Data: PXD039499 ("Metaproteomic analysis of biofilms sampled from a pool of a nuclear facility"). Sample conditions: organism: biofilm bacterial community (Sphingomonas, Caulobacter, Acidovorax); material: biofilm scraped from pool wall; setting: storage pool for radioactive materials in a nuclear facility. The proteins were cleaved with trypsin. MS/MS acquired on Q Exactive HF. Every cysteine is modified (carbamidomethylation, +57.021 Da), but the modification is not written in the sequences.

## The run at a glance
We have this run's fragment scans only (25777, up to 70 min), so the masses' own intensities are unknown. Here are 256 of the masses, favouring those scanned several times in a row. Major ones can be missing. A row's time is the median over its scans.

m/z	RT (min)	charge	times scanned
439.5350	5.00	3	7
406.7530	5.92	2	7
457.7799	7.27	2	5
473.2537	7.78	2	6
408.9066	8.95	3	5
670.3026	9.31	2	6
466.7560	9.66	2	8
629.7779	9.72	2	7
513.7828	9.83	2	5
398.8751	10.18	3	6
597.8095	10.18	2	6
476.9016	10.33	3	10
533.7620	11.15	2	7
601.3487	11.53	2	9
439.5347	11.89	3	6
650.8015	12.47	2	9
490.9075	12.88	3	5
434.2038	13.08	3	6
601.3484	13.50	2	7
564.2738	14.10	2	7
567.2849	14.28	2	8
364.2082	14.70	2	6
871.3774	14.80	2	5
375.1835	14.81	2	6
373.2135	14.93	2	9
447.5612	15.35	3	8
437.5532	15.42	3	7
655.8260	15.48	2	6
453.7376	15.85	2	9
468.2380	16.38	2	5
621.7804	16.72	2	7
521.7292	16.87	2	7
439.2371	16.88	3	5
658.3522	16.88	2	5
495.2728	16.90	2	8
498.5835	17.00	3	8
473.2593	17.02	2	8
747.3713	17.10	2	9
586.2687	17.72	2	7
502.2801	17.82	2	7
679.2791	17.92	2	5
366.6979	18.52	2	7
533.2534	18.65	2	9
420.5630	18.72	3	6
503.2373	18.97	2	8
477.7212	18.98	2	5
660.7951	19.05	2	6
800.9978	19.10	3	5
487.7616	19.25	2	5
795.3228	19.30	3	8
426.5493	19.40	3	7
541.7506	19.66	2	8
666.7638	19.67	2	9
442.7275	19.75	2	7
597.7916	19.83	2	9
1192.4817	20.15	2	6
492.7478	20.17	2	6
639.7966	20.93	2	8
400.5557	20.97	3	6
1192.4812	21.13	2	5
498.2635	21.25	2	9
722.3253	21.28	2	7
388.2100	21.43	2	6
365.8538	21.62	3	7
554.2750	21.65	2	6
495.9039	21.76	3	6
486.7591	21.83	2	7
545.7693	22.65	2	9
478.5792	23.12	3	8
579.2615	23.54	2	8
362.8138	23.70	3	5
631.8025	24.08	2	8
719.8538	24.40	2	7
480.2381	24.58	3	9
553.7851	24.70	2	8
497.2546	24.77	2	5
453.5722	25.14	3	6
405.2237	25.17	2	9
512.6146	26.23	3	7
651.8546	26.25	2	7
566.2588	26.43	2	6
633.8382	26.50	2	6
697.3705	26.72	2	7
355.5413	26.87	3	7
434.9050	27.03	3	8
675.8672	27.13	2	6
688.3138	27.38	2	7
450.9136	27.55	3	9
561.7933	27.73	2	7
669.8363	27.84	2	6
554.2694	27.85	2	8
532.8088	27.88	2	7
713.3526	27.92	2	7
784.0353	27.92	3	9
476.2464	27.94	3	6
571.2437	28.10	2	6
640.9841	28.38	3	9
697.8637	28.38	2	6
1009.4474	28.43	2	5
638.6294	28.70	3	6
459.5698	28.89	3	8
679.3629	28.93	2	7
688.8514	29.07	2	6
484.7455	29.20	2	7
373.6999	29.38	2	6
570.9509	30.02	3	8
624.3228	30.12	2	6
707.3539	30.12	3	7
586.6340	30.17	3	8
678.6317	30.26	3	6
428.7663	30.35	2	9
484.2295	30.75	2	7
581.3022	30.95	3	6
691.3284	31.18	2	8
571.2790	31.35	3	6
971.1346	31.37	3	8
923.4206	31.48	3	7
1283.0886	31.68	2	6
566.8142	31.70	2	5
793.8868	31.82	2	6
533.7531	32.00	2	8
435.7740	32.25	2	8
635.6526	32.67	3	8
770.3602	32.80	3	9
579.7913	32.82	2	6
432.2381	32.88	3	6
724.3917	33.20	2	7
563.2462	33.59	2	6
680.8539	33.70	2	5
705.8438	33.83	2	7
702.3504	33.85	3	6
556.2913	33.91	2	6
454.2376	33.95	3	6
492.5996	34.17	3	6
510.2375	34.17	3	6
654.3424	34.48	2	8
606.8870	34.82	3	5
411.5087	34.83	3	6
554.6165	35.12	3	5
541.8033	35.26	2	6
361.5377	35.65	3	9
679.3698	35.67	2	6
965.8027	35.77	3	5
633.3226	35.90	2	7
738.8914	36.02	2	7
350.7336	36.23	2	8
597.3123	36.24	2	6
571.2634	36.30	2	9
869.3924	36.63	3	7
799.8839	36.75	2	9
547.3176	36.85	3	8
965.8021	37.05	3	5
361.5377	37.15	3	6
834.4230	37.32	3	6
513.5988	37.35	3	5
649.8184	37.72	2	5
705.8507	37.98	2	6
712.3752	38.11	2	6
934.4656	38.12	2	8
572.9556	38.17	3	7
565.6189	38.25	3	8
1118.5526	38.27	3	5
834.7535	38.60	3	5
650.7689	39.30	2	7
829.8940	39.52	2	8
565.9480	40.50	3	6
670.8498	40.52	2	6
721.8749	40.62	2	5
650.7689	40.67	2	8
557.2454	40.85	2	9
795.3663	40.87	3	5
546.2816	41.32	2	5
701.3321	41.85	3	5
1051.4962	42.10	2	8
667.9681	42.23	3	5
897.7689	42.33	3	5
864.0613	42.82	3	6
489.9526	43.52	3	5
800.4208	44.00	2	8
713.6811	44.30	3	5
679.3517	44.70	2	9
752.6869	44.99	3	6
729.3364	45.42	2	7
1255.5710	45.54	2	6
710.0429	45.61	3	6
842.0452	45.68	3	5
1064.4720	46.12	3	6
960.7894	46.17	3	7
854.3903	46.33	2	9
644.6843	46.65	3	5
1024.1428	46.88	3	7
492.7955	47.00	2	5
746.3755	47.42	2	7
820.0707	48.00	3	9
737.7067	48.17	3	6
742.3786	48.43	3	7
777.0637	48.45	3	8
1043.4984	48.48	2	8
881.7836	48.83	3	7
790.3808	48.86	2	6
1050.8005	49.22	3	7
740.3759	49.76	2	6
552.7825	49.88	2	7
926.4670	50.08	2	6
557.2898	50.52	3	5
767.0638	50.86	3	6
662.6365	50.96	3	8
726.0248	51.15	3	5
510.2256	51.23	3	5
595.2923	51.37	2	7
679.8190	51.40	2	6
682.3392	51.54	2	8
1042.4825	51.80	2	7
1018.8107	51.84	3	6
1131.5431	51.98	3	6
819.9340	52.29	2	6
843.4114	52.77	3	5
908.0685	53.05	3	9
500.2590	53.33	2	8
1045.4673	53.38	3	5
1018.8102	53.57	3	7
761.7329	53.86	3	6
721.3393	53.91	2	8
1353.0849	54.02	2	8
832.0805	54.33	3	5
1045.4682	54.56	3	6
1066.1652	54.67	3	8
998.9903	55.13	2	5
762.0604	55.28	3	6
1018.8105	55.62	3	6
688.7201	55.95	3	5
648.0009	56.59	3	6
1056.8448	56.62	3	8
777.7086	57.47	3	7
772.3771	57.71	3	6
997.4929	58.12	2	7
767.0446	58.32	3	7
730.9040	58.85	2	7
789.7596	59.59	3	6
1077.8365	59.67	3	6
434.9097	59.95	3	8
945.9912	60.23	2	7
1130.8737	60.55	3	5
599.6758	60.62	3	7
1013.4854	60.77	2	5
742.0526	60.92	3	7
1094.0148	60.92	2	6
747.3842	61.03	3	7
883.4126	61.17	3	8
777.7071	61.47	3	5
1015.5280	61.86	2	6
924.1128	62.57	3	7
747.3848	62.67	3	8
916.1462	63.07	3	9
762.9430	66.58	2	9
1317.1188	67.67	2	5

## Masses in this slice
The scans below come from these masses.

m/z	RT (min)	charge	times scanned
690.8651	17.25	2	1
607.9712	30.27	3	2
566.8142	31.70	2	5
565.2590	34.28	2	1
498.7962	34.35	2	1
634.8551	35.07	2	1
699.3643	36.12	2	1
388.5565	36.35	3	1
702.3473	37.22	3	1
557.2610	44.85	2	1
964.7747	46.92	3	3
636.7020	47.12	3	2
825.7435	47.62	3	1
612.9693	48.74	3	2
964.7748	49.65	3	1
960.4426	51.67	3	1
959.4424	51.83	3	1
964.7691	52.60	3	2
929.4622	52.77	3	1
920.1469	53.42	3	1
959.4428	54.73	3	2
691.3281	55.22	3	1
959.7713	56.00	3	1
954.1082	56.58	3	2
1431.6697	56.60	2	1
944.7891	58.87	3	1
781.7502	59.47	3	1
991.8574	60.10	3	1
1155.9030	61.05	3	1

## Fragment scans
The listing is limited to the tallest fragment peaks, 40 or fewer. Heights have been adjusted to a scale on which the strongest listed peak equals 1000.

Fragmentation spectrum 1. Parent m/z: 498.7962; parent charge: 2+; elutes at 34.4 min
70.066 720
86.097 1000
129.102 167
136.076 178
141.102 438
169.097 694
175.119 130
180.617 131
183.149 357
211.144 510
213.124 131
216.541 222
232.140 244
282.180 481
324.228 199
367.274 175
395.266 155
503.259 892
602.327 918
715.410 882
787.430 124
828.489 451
Candidate: APLLVAAEGR (prob. 99%)
Marked peaks: 70.066 = P immonium | 86.097 = L/I immonium | 141.102 = a2 | 169.097 = b2 | 175.119 = y1 | 183.149 = internal-PL-CO | 211.144 = internal-PL | 232.140 = y2 | 282.180 = b3 | 324.228 = internal-PLL | 395.266 = b4 | 503.259 = y5 | 602.327 = y6 | 715.410 = y7 | 828.489 = y8

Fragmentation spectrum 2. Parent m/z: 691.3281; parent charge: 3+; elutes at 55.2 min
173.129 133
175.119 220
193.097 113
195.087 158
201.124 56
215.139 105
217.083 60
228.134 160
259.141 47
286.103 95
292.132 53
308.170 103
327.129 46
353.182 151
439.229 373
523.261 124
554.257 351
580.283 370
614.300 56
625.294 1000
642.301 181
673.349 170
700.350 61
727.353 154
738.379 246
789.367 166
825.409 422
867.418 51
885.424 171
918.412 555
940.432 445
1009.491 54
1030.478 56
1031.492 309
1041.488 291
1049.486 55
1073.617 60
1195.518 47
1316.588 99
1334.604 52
Candidate: GYGAHGVFELTDSLADYTR (prob. 99%)
Marked peaks: 173.129 = internal-SL-CO | 175.119 = y1 | 193.097 = a2 | 195.087 = internal-HG | 201.124 = internal-SL | 215.139 = internal-LT | 217.083 = internal-TD | 259.141 = y2-NH3 | 439.229 = y3 | 554.257 = y4 | 625.294 = y5 | 642.301 = b7 | 738.379 = y6 | 789.367 = b8 | 825.409 = y7 | 918.412 = b9 | 940.432 = y8 | 1031.492 = b10 | 1041.488 = y9 | 1316.588 = b13-H2O | 1334.604 = b13

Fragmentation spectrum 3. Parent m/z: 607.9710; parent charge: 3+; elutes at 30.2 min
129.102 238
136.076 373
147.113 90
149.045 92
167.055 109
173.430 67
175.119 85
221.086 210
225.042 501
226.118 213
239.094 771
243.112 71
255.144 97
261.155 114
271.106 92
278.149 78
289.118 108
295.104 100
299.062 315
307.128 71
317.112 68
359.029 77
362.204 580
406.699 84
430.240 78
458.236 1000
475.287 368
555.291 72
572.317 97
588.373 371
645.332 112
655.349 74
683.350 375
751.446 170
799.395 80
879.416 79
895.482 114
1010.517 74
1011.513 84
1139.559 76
Candidate: TRAEPQEDGSYLLTGGK (prob. 99%)
Marked peaks: 129.102 = y1-H2O | 136.076 = Y immonium | 147.113 = y1 | 226.118 = internal-PQ | 261.155 = y3 | 278.149 = b5²⁺ | 362.204 = y4 | 406.699 = b7²⁺ | 430.240 = a4 | 458.236 = b4 | 475.287 = y5 | 555.291 = b5 | 588.373 = y6 | 655.349 = a6 | 683.350 = b6 | 751.446 = y7 | 895.482 = y9 | 1010.517 = y10 | 1011.513 = y10 iso1 | 1139.559 = y11

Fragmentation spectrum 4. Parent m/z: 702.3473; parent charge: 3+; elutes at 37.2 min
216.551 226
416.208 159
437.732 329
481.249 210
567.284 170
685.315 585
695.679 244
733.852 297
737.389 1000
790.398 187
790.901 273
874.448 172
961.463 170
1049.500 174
Candidate: EGVTHLAFEASSHGLTQYR as its M+2 isotope (prob. 90%)
Marked peaks: 437.732 = y7²⁺ | 481.249 = y8²⁺ | 567.284 = y4 | 695.679 = precursor-H2O³⁺ | 733.852 = y13²⁺ | 737.389 = y6 | 790.398 = y14²⁺ | 790.901 = y14²⁺ iso1 | 874.448 = y7

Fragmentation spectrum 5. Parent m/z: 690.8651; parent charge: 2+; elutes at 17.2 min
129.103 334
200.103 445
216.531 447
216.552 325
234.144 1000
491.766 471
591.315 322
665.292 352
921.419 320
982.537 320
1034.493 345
Candidate: AQAQHEAGQLLSK (prob. 99%)
Marked peaks: 129.103 = y1-H2O | 200.103 = b2 | 234.144 = y2 | 491.766 = y9²⁺ | 591.315 = y11²⁺ | 665.292 = b6 | 921.419 = b9 | 982.537 = y9 | 1034.493 = b10

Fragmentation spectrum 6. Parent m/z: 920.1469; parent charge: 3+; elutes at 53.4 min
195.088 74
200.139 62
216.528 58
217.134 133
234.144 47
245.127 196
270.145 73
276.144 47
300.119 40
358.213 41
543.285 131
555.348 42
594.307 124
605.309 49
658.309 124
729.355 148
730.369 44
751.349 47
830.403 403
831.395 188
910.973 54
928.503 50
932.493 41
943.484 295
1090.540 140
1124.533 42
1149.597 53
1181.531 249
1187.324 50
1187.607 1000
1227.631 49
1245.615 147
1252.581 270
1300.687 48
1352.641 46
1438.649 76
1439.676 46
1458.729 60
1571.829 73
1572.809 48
Candidate: AKIELSSAQSTEVNLPFITADQNGPK (prob. 90%)
Marked peaks: 200.139 = b2 | 217.134 = internal-PF-CO | 245.127 = internal-PF | 358.213 = internal-LPF | 543.285 = y5 | 555.348 = b5 | 594.307 = y11²⁺ | 658.309 = y6 | 729.355 = y7 | 830.403 = y8 | 928.503 = b9 | 943.484 = y9 | 1090.540 = y10 | 1187.607 = y11 | 1227.631 = b12-H2O | 1245.615 = b12 | 1300.687 = y12 | 1458.729 = b14 | 1571.829 = b15

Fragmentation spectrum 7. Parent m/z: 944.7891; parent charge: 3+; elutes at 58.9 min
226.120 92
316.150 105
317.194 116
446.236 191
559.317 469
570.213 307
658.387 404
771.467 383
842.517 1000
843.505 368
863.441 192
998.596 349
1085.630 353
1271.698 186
Candidate: VTDVMDATSDAPGANDDASGVALVLEAAR as its M+1 isotope (prob. 90%)
Marked peaks: 226.120 = internal-APG | 316.150 = b3 | 317.194 = y3 | 446.236 = y4 | 559.317 = y5 | 570.213 = internal-PGANDD | 658.387 = y6 | 771.467 = y7 | 842.517 = y8 | 863.441 = y18²⁺ | 998.596 = y10 | 1085.630 = y11 | 1271.698 = y13

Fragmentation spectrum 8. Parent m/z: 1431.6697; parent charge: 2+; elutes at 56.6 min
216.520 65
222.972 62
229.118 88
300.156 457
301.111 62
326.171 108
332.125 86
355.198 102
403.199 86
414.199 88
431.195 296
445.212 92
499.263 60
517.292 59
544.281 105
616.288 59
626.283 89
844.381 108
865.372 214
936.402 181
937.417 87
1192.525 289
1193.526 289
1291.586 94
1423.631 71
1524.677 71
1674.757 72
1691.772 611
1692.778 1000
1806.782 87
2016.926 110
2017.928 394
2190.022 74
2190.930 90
Candidate: VEAMIQGDPLDPATMVGAQASQEQMDK as its M+2 isotope (prob. 90%)
Marked peaks: 229.118 = b2 | 300.156 = b3 | 301.111 = internal-QGD | 326.171 = internal-DPL | 332.125 = internal-EAM | 403.199 = a4 | 414.199 = internal-IQGD | 431.195 = b4 | 445.212 = internal-EAMI | 544.281 = b5 | 844.381 = b8 | 865.372 = y7 | 936.402 = y8 | 1192.525 = y11 | 1193.526 = y11 iso1 | 1291.586 = y12 | 1674.757 = y16-NH3 | 1691.772 = y16 | 1692.778 = y16 iso1 | 1806.782 = y17 | 2016.926 = y19 | 2017.928 = y19 iso1

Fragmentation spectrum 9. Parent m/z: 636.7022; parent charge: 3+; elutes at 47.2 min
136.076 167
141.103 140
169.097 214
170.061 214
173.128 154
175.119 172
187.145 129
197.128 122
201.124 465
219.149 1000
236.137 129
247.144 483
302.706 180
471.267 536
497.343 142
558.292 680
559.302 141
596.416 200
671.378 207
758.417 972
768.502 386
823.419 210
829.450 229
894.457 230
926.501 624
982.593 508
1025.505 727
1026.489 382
Candidate: KALALVTAVDPASLSPQAR (prob. 99%)
Marked peaks: 141.103 = internal-PA-CO | 169.097 = internal-PA | 173.128 = internal-VT-CO | 175.119 = y1 | 201.124 = internal-VT | 236.137 = y4²⁺ | 471.267 = y4 | 497.343 = b5 | 558.292 = y5 | 596.416 = b6 | 671.378 = y6 | 758.417 = y7 | 768.502 = b8 | 829.450 = y8 | 926.501 = y9 | 982.593 = b10

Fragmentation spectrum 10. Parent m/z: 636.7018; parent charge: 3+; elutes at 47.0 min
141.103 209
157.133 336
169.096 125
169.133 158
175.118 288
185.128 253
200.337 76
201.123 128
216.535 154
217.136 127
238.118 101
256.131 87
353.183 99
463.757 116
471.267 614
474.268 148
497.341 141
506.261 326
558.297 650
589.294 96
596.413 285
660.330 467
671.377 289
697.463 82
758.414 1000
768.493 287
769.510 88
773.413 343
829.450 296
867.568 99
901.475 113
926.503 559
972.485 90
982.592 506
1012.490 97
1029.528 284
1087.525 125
The same precursor as scan 9 and at about the same time. The peaks in common include scan 9's b10, y1, y4, y5, y6, y7, y8 and y9.
Candidate: KALALVTAVDPASLSPQAR (prob. 99%)
Marked peaks: 141.103 = internal-PA-CO | 157.133 = internal-AL-CO | 169.096 = internal-PA | 175.118 = y1 | 185.128 = internal-AL | 201.123 = internal-VT | 463.757 = y9²⁺ | 471.267 = y4 | 497.341 = b5 | 558.297 = y5 | 596.413 = b6 | 671.377 = y6 | 697.463 = b7 | 758.414 = y7 | 768.493 = b8 | 829.450 = y8 | 867.568 = b9 | 926.503 = y9 | 982.592 = b10

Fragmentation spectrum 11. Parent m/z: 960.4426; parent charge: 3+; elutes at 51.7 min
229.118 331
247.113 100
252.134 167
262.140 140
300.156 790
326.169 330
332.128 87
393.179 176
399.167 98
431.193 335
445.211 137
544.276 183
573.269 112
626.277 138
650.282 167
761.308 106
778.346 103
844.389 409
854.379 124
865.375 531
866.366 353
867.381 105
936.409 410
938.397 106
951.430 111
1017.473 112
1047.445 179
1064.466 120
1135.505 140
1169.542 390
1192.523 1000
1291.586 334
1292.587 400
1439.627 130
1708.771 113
Candidate: VEAMIQGDPLDPATM(+15.99)VGAQASQEQMDK as its M+3 isotope (prob. 90%) or VEAMIQGDPLDP(+15.99)ATMVGAQASQEQMDK as its M+3 isotope (prob. 5%)
These differ only in where the modification sits.
Marked peaks for the leading candidate: 229.118 = b2 | 247.113 = internal-M(+15.99)V | 262.140 = y2 | 300.156 = b3 | 326.169 = internal-DPL | 332.128 = internal-EAM | 393.179 = y3 | 431.193 = b4 | 445.211 = internal-EAMI | 544.276 = b5 | 573.269 = internal-PATM(+15.99)VG | 650.282 = y5 | 761.308 = y6-NH3 | 778.346 = y6 | 844.389 = b8 | 854.379 = y16²⁺ | 865.375 = y7 | 936.409 = y8 | 1047.445 = y9-NH3 | 1064.466 = y9 | 1135.505 = y10 | 1169.542 = b11 | 1192.523 = y11 | 1291.586 = y12 | 1292.587 = y12 iso1

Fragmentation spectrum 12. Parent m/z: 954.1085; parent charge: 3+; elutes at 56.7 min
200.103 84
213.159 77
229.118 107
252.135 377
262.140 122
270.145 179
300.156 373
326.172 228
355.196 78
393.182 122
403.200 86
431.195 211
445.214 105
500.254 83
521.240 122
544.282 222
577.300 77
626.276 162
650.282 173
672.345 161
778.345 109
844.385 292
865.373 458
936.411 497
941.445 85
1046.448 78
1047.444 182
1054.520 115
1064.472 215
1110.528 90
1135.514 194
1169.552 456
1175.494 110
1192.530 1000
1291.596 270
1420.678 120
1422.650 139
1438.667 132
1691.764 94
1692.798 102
Candidate: VEAMIQGDPLDPATMVGAQASQEQMDK (prob. 99%)
Marked peaks: 200.103 = internal-AQ | 229.118 = b2 | 252.135 = internal-PAT-H2O | 262.140 = y2 | 270.145 = internal-PAT | 300.156 = b3 | 326.172 = internal-DPL | 393.182 = y3 | 403.200 = a4 | 431.195 = b4 | 445.214 = internal-EAMI | 500.254 = internal-PATMV | 521.240 = y4 | 544.282 = b5 | 650.282 = y5 | 672.345 = b6 | 778.345 = y6 | 844.385 = b8 | 865.373 = y7 | 936.411 = y8 | 941.445 = b9 | 1046.448 = y9-H2O | 1047.444 = y9-NH3 | 1054.520 = b10 | 1064.472 = y9 | 1135.514 = y10 | 1169.552 = b11 | 1175.494 = y11-NH3 | 1192.530 = y11 | 1291.596 = y12 | 1420.678 = b14-H2O | 1422.650 = y13 | 1438.667 = b14 | 1691.764 = y16

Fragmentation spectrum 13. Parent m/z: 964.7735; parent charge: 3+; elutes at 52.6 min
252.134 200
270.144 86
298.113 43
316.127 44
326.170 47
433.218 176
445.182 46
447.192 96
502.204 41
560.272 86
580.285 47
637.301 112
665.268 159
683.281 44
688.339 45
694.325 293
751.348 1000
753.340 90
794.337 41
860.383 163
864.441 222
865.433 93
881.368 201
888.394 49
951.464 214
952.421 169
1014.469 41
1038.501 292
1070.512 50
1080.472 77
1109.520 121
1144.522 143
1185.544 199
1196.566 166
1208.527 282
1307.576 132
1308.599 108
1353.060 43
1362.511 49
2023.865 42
Candidate: VEAM(+15.99)IQGDPLDPATMVGAQASQEQM(+15.99)DK (prob. 90%)
Marked peaks: 252.134 = internal-PAT-H2O | 270.144 = internal-PAT | 326.170 = internal-DPL | 447.192 = b4 | 560.272 = b5 | 688.339 = b6 | 794.337 = y6 | 860.383 = b8 | 881.368 = y7 | 952.421 = y8 | 1070.512 = b10 | 1080.472 = y9 | 1144.522 = y11-CH4SO | 1185.544 = b11 | 1208.527 = y11 | 1307.576 = y12

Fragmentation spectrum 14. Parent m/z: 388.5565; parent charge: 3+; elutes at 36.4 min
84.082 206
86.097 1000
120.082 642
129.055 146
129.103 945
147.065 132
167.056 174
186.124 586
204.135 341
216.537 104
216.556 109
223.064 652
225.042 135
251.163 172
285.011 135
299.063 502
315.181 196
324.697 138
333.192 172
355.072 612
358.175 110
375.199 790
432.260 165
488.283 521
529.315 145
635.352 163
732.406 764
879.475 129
Candidate: VGKFPFIGNGK (prob. 99%)
Marked peaks: 84.082 = K-NH3 immonium | 86.097 = L/I immonium | 120.082 = F immonium | 129.103 = a2 | 186.124 = y2-H2O | 204.135 = y2 | 333.192 = internal-GKF | 358.175 = y4-NH3 | 375.199 = y4 | 432.260 = b4 | 488.283 = y5 | 529.315 = b5 | 635.352 = y6 | 732.406 = y7 | 879.475 = y8

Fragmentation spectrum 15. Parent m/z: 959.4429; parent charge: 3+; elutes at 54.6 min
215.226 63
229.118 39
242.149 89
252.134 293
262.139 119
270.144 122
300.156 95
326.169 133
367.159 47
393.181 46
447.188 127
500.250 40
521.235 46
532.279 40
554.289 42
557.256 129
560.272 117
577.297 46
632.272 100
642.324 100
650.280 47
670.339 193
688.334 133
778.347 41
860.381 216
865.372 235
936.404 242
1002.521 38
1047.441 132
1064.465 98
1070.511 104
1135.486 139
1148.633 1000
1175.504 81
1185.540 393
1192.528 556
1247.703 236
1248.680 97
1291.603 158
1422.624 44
Against scan 13, the neutral mass is about 15.99 Da lighter. Recurring here: scan 13's b4, b5, b6, b8, b10 and b11. Moved by the same mass: that scan's y6 to 778.347, y7 to 865.372, y9 to 1064.465, y11 to 1192.528, y12 to 1291.603.
Candidate: VEAM(+15.99)IQGDPLDPATMVGAQASQEQMDK (prob. 99%)
Marked peaks: 229.118 = b2 | 242.149 = internal-IQ | 252.134 = internal-PAT-H2O | 262.139 = y2 | 270.144 = internal-PAT | 300.156 = b3 | 326.169 = internal-DPL | 393.181 = y3 | 447.188 = b4 | 500.250 = internal-PATMV | 521.235 = y4 | 532.279 = a5 | 560.272 = b5 | 632.272 = y5-H2O | 650.280 = y5 | 688.334 = b6 | 778.347 = y6 | 860.381 = b8 | 865.372 = y7 | 936.404 = y8 | 1047.441 = y9-NH3 | 1064.465 = y9 | 1070.511 = b10 | 1135.486 = y10 | 1175.504 = y11-NH3 | 1185.540 = b11 | 1192.528 = y11 | 1291.603 = y12 | 1422.624 = y13

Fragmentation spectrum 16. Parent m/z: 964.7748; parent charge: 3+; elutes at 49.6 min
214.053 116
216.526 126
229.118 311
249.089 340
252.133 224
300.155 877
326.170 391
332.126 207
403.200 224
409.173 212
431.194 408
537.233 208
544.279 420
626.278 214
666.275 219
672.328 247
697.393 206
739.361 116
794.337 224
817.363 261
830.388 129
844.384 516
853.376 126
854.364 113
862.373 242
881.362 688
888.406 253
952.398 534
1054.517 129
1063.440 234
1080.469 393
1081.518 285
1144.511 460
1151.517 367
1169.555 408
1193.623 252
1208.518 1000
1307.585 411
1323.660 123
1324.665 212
Same precursor as scan 13, but 3 min earlier. A modification may sit on another residue here, which would move the fragments between the two sites. Shared peaks include scan 13's y6, y7, y9, y11 and y12.
Candidate: VEAMIQGDPLDPATM(+15.99)VGAQASQEQM(+15.99)DK (prob. 99%)
Marked peaks: 229.118 = b2 | 249.089 = internal-TM(+15.99) | 300.155 = b3 | 326.170 = internal-DPL | 332.126 = internal-EAM | 403.200 = a4 | 409.173 = y3 | 431.194 = b4 | 537.233 = y4 | 544.279 = b5 | 666.275 = y5 | 672.328 = b6 | 794.337 = y6 | 817.363 = y7-CH4SO | 830.388 = y16-CH4SO²⁺ | 844.384 = b8 | 853.376 = y16-H2O²⁺ | 862.373 = y16²⁺ | 881.362 = y7 | 888.406 = y8-CH4SO | 952.398 = y8 | 1054.517 = b10 | 1063.440 = y9-NH3 | 1080.469 = y9 | 1169.555 = b11 | 1208.518 = y11 | 1307.585 = y12

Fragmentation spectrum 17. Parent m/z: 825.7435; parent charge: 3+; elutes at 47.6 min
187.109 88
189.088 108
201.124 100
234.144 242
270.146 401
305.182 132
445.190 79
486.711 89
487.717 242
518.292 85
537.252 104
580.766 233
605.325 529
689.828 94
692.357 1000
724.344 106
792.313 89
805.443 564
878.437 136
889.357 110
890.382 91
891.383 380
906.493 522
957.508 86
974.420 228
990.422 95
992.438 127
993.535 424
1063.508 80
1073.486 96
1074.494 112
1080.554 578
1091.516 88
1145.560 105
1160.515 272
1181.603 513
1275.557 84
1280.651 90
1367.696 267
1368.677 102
Candidate: no reliable match
Part of the spectrum fits: M(+15.99)SGDLSSNVTVSVTSSTISSNVASK [z=3] - 234.144 = y2 | 305.182 = y3 | 518.292 = y5 | 605.325 = y6 | 692.357 = y7 | 805.443 = y8 | 906.493 = y9 | 1080.554 = y11 | 1181.603 = y12 | 1367.696 = y14

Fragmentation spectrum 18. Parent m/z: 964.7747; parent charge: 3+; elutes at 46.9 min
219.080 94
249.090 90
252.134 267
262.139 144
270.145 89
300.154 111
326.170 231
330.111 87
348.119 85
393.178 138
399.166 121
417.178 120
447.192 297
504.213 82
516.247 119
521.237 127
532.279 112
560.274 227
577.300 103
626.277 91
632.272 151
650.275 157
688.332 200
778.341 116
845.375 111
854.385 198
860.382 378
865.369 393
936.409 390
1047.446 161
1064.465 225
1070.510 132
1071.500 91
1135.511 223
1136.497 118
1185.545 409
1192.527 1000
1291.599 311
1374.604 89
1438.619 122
Same precursor as scan 13, but 6 min earlier. A modification may sit on another residue here, which would move the fragments between the two sites. The peaks in common include scan 13's b4, b5, b6, b8, b10 and b11.
Candidate: VEAM(+15.99)IQGDPLDPATM(+15.99)VGAQASQEQMDK (prob. 99%)
Marked peaks: 219.080 = internal-AM(+15.99) | 249.090 = internal-TM(+15.99) | 252.134 = internal-PAT-H2O | 262.139 = y2 | 270.145 = internal-PAT | 300.154 = b3 | 326.170 = internal-DPL | 330.111 = internal-EAM(+15.99)-H2O | 348.119 = internal-EAM(+15.99) | 393.178 = y3 | 417.178 = internal-PATM(+15.99) | 447.192 = b4 | 504.213 = y4-NH3 | 516.247 = internal-PATM(+15.99)V | 521.237 = y4 | 532.279 = a5 | 560.274 = b5 | 632.272 = y5-H2O | 650.275 = y5 | 688.332 = b6 | 778.341 = y6 | 845.375 = y16-H2O²⁺ | 854.385 = y16²⁺ | 860.382 = b8 | 865.369 = y7 | 936.409 = y8 | 1047.446 = y9-NH3 | 1064.465 = y9 | 1070.510 = b10 | 1135.511 = y10 | 1185.545 = b11 | 1192.527 = y11 | 1291.599 = y12 | 1438.619 = y13

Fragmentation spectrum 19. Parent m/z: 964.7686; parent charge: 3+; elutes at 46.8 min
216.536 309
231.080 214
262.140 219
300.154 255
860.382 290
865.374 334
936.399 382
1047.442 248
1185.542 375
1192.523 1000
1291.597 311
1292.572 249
The same precursor as scan 18 and at about the same time. The peaks in common include scan 18's b3, b8, b11, y2, y7, y8, y11 and y12.
Candidate: VEAM(+15.99)IQGDPLDPATM(+15.99)VGAQASQEQMDK (prob. 90%)
Marked peaks: 262.140 = y2 | 300.154 = b3 | 860.382 = b8 | 865.374 = y7 | 936.399 = y8 | 1047.442 = y9-NH3 | 1185.542 = b11 | 1192.523 = y11 | 1291.597 = y12

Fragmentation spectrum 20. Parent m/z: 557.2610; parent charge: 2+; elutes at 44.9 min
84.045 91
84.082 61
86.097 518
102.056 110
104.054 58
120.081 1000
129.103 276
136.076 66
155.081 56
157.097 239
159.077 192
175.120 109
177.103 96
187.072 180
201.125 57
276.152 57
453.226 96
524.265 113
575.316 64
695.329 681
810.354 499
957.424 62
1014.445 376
Candidate: VGFDGNAMFR (prob. 99%)
Marked peaks: 104.054 = M immonium | 120.081 = F immonium | 129.103 = a2 | 157.097 = b2 | 175.120 = y1 | 453.226 = y3 | 524.265 = y4 | 695.329 = y6 | 810.354 = y7 | 957.424 = y8 | 1014.445 = y9

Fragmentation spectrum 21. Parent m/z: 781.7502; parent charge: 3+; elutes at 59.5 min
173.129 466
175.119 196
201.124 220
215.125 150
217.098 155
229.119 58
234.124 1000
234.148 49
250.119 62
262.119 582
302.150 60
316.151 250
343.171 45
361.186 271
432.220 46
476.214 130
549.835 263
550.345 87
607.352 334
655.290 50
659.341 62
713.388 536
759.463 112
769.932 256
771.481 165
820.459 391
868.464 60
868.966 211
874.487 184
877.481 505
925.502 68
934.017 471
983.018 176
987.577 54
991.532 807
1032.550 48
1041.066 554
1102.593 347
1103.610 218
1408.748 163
Candidate: NFVDLNTIPDDIVDRVEVLR as its M+1 isotope (prob. 99%)
Marked peaks: 175.119 = y1 | 201.124 = internal-DL-CO | 229.119 = internal-DL | 234.124 = a2 | 262.119 = b2 | 361.186 = b3 | 476.214 = b4 | 549.835 = y9²⁺ | 607.352 = y10²⁺ | 655.290 = internal-PDDIVD | 713.388 = y12²⁺ | 769.932 = y13²⁺ | 771.481 = y6 | 820.459 = y14²⁺ | 868.464 = y15-H2O²⁺ | 868.966 = y15-NH3²⁺ | 877.481 = y15²⁺ | 925.502 = y16-NH3²⁺ | 934.017 = y16²⁺ | 983.018 = y17-NH3²⁺ | 991.532 = y17²⁺ | 1032.550 = y18-NH3²⁺ | 1041.066 = y18²⁺ | 1408.748 = y12-NH3

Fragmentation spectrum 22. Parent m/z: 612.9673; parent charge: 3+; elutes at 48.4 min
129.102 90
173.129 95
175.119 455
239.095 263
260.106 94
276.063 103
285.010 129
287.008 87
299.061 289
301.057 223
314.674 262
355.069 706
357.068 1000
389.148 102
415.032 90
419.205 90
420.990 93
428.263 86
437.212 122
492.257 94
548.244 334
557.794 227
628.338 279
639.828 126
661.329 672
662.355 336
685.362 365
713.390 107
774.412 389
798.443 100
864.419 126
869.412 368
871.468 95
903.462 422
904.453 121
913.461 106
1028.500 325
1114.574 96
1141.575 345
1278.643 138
Candidate: VCDLAHLDDLGPQLDR (prob. 99%)
Marked peaks: 175.119 = y1 | 260.106 = b2 | 314.674 = y5²⁺ | 389.148 = internal-CDL | 437.212 = internal-DLAH | 628.338 = y5 | 639.828 = y11²⁺ | 685.362 = y6 | 798.443 = y7 | 869.412 = y15²⁺ | 1028.500 = y9 | 1141.575 = y10 | 1278.643 = y11
Likely also present: RFDEILEASDGIM(+15.99)VAR [z=3] - 419.205 = b3 | 492.257 = y4 | 548.244 = b4 | 661.329 = b5 | 774.412 = b6 | 864.419 = y8 | 903.462 = b7

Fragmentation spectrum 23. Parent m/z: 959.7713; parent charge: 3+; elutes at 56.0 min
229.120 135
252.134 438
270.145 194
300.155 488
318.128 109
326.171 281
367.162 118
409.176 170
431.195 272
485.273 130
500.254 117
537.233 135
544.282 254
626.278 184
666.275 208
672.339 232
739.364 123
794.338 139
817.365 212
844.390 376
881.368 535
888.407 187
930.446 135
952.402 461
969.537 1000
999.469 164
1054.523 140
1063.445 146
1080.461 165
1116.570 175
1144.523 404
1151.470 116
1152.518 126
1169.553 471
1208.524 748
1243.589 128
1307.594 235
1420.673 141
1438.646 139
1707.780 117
Candidate: VEAMIQGDPLDPATMVGAQASQEQM(+15.99)DK as its M+1 isotope (prob. 99%)
Marked peaks: 229.120 = b2 | 252.134 = internal-PAT-H2O | 270.145 = internal-PAT | 300.155 = b3 | 326.171 = internal-DPL | 409.176 = y3 | 431.195 = b4 | 500.254 = internal-PATMV | 537.233 = y4 | 544.282 = b5 | 666.275 = y5 | 672.339 = b6 | 794.338 = y6 | 817.365 = y7-CH4SO | 844.390 = b8 | 881.368 = y7 | 888.407 = y8-CH4SO | 952.402 = y8 | 1054.523 = b10 | 1063.445 = y9-NH3 | 1080.461 = y9 | 1144.523 = y11-CH4SO | 1152.518 = b11-NH3 | 1169.553 = b11 | 1208.524 = y11 | 1243.589 = y12-CH4SO | 1307.594 = y12 | 1420.673 = b14-H2O | 1438.646 = y13 | 1707.780 = y16

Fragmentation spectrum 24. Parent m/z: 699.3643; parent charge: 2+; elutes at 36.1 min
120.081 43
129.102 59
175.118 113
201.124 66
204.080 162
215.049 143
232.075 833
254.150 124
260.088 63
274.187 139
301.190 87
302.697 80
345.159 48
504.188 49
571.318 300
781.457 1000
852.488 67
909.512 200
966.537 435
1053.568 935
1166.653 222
Candidate: ACISGGAPLPAEVR (prob. 99%)
Marked peaks: 175.118 = y1 | 201.124 = internal-IS | 204.080 = a2 | 232.075 = b2 | 274.187 = y2 | 345.159 = b3 | 571.318 = y5 | 781.457 = y7 | 852.488 = y8 | 909.512 = y9 | 966.537 = y10 | 1053.568 = y11 | 1166.653 = y12

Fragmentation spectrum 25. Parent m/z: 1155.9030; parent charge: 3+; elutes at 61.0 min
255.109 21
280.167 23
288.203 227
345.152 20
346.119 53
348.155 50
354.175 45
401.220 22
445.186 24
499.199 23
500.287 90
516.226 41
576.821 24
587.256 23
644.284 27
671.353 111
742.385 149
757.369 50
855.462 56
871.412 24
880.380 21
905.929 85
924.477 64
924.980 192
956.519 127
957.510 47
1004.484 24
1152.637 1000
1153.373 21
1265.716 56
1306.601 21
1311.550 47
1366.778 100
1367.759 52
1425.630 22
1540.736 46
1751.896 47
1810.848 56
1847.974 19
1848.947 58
Candidate: ANCVAAGINPATFDSNFSNFTIPVTIAGNPDLR as its M+1 isotope (prob. 95%)
Marked peaks: 288.203 = y2 | 346.119 = b3 | 445.186 = b4 | 499.199 = b5-NH3 | 500.287 = y4 | 516.226 = b5 | 576.821 = y11²⁺ | 587.256 = b6 | 644.284 = b7 | 671.353 = y6 | 742.385 = y7 | 757.369 = b8 | 855.462 = y8 | 871.412 = b9 | 956.519 = y9 | 1152.637 = y11 | 1265.716 = y12 | 1366.778 = y13

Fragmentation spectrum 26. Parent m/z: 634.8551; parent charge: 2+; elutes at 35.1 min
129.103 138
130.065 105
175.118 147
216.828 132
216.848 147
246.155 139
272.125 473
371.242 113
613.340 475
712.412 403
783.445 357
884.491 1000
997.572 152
Candidate: GDVITAVNGAPVR (prob. 90%)
Marked peaks: 175.118 = y1 | 272.125 = b3 | 371.242 = y3 | 613.340 = y6 | 712.412 = y7 | 783.445 = y8 | 884.491 = y9 | 997.572 = y10

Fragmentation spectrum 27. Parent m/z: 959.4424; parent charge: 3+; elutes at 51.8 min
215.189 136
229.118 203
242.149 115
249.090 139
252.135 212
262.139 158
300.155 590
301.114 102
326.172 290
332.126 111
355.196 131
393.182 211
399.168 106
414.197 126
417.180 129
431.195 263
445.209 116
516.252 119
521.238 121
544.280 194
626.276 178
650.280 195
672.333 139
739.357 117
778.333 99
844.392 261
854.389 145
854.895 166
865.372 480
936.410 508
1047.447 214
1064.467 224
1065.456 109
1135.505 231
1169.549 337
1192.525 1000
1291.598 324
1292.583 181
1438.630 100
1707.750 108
The same precursor as scan 15, but 3 min earlier. A modification may sit on another residue here, which would move the fragments between the two sites. Recurring here: that scan's y5, y6, y7, y8, y9, y10, y11 and y12.
Candidate: VEAMIQGDPLDPATM(+15.99)VGAQASQEQMDK (prob. 99%)
Marked peaks: 229.118 = b2 | 242.149 = internal-IQ | 249.090 = internal-TM(+15.99) | 262.139 = y2 | 300.155 = b3 | 301.114 = internal-QGD | 326.172 = internal-DPL | 332.126 = internal-EAM | 393.182 = y3 | 414.197 = internal-IQGD | 417.180 = internal-PATM(+15.99) | 431.195 = b4 | 445.209 = internal-EAMI | 516.252 = internal-PATM(+15.99)V | 521.238 = y4 | 544.280 = b5 | 650.280 = y5 | 672.333 = b6 | 778.333 = y6 | 844.392 = b8 | 854.389 = y16²⁺ | 854.895 = y16²⁺ iso1 | 865.372 = y7 | 936.410 = y8 | 1047.447 = y9-NH3 | 1064.467 = y9 | 1135.505 = y10 | 1169.549 = b11 | 1192.525 = y11 | 1291.598 = y12 | 1438.630 = y13

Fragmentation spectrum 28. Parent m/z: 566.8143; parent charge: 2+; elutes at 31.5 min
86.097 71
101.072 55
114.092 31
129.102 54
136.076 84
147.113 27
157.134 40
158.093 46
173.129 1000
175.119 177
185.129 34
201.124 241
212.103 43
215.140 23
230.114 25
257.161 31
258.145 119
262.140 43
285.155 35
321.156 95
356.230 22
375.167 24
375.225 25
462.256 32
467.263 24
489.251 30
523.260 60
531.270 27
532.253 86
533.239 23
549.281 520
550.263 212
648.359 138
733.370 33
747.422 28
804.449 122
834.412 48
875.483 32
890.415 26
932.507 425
Candidate: TVGAGVVSSIDK (prob. 99%)
Marked peaks: 86.097 = L/I immonium | 129.102 = y1-H2O | 147.113 = y1 | 173.129 = a2 | 201.124 = b2 | 258.145 = b3 | 262.140 = y2 | 285.155 = internal-VGAG | 375.225 = y3 | 462.256 = y4 | 467.263 = b6-H2O | 648.359 = y6 | 747.422 = y7 | 804.449 = y8 | 875.483 = y9 | 932.507 = y10

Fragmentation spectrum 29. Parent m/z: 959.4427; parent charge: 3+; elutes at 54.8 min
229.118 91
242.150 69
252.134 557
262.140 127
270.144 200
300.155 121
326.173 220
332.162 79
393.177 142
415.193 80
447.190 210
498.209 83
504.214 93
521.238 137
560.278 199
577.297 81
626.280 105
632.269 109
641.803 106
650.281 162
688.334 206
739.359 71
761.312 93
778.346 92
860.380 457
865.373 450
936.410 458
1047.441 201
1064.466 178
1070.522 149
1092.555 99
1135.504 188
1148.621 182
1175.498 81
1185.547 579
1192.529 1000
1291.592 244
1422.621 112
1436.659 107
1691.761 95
Same precursor as scan 15 and at about the same time. Shared peaks include scan 15's y6, y7, y8, y9, y10, y11, y12 and y13.
Candidate: VEAM(+15.99)IQGDPLDPATMVGAQASQEQMDK (prob. 99%)
Marked peaks: 229.118 = b2 | 242.150 = internal-IQ | 252.134 = internal-PAT-H2O | 262.140 = y2 | 270.144 = internal-PAT | 300.155 = b3 | 326.173 = internal-DPL | 332.162 = internal-AM(+15.99)I | 393.177 = y3 | 415.193 = internal-QASQ | 447.190 = b4 | 504.214 = y4-NH3 | 521.238 = y4 | 560.278 = b5 | 632.269 = y5-H2O | 650.281 = y5 | 688.334 = b6 | 761.312 = y6-NH3 | 778.346 = y6 | 860.380 = b8 | 865.373 = y7 | 936.410 = y8 | 1047.441 = y9-NH3 | 1064.466 = y9 | 1070.522 = b10 | 1135.504 = y10 | 1175.498 = y11-NH3 | 1185.547 = b11 | 1192.529 = y11 | 1291.592 = y12 | 1422.621 = y13 | 1436.659 = b14-H2O | 1691.761 = y16

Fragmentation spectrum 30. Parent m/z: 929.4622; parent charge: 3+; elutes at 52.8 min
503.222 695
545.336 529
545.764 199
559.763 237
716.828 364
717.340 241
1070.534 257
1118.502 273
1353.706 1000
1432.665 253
Candidate: HDVTGVHDSGIWQPSVNYFTPLSTK as its M+1 isotope (prob. 60%) or another sequence or form (prob. 40%)
Marked peaks: 503.222 = b10²⁺ | 545.336 = y5 | 559.763 = b11²⁺ | 716.828 = b13²⁺ | 1070.534 = y9 | 1118.502 = b11 | 1353.706 = y12 | 1432.665 = b13

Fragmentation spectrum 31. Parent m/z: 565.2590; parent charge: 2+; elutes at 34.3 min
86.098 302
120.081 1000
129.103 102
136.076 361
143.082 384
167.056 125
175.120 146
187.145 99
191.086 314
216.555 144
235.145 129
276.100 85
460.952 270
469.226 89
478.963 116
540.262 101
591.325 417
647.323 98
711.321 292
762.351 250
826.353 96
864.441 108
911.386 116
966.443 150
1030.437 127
Against scan 20, the neutral mass is about 16.00 Da heavier. Recurring here: scan 20's y1. Shifted by that mass: scan 20's y3 to 469.226, y4 to 540.262, y6 to 711.321, y7 to 826.353, y9 to 1030.437.
Candidate: VGFDGNAM(+15.99)FR (prob. 99%)
Marked peaks: 120.081 = F immonium | 129.103 = a2 | 175.120 = y1 | 469.226 = y3 | 540.262 = y4 | 711.321 = y6 | 762.351 = y7-CH4SO | 826.353 = y7 | 966.443 = y9-CH4SO | 1030.437 = y9

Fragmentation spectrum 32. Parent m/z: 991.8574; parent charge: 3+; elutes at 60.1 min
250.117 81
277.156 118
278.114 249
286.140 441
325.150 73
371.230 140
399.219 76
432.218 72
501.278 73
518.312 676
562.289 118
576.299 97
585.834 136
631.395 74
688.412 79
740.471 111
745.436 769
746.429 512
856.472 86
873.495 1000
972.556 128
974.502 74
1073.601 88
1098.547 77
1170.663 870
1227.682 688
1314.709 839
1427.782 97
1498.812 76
Candidate: VADIYLASQYTSYAISGPTVQGGLPVFR (prob. 90%)
Marked peaks: 277.156 = internal-IY | 286.140 = b3 | 371.230 = a4 | 399.219 = b4 | 501.278 = y4-NH3 | 518.312 = y4 | 562.289 = b5 | 585.834 = y11²⁺ | 631.395 = y5 | 688.412 = y6 | 745.436 = y7 | 856.472 = y8-NH3 | 873.495 = y8 | 972.556 = y9 | 1073.601 = y10 | 1170.663 = y11 | 1227.682 = y12 | 1314.709 = y13 | 1427.782 = y14 | 1498.812 = y15

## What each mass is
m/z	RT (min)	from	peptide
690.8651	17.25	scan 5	AQAQHEAGQLLSK
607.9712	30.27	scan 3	TRAEPQEDGSYLLTGGK
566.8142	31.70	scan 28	TVGAGVVSSIDK
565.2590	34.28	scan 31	VGFDGNAM(+15.99)FR
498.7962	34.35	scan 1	APLLVAAEGR
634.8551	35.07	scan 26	GDVITAVNGAPVR
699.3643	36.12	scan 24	ACISGGAPLPAEVR
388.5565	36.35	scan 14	VGKFPFIGNGK
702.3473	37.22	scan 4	EGVTHLAFEASSHGLTQYR as its M+2 isotope
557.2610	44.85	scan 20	VGFDGNAMFR
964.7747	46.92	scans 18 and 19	VEAM(+15.99)IQGDPLDPATM(+15.99)VGAQASQEQMDK
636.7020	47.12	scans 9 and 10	KALALVTAVDPASLSPQAR
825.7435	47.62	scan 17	no label
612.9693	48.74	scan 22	VCDLAHLDDLGPQLDR
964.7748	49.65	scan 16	VEAMIQGDPLDPATM(+15.99)VGAQASQEQM(+15.99)DK
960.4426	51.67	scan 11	VEAMIQGDPLDPATM(+15.99)VGAQASQEQMDK as its M+3 isotope (site uncertain)
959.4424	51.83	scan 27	VEAMIQGDPLDPATM(+15.99)VGAQASQEQMDK
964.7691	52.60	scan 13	VEAM(+15.99)IQGDPLDPATMVGAQASQEQM(+15.99)DK
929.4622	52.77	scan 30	HDVTGVHDSGIWQPSVNYFTPLSTK as its M+1 isotope (uncertain)
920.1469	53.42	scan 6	AKIELSSAQSTEVNLPFITADQNGPK
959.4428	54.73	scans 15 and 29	VEAM(+15.99)IQGDPLDPATMVGAQASQEQMDK
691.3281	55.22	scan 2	GYGAHGVFELTDSLADYTR
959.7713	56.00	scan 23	VEAMIQGDPLDPATMVGAQASQEQM(+15.99)DK as its M+1 isotope
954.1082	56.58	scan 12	VEAMIQGDPLDPATMVGAQASQEQMDK
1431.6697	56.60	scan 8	VEAMIQGDPLDPATMVGAQASQEQMDK as its M+2 isotope
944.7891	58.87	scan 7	VTDVMDATSDAPGANDDASGVALVLEAAR as its M+1 isotope
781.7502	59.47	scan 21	NFVDLNTIPDDIVDRVEVLR as its M+1 isotope
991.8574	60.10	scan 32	VADIYLASQYTSYAISGPTVQGGLPVFR
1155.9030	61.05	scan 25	ANCVAAGINPATFDSNFSNFTIPVTIAGNPDLR as its M+1 isotope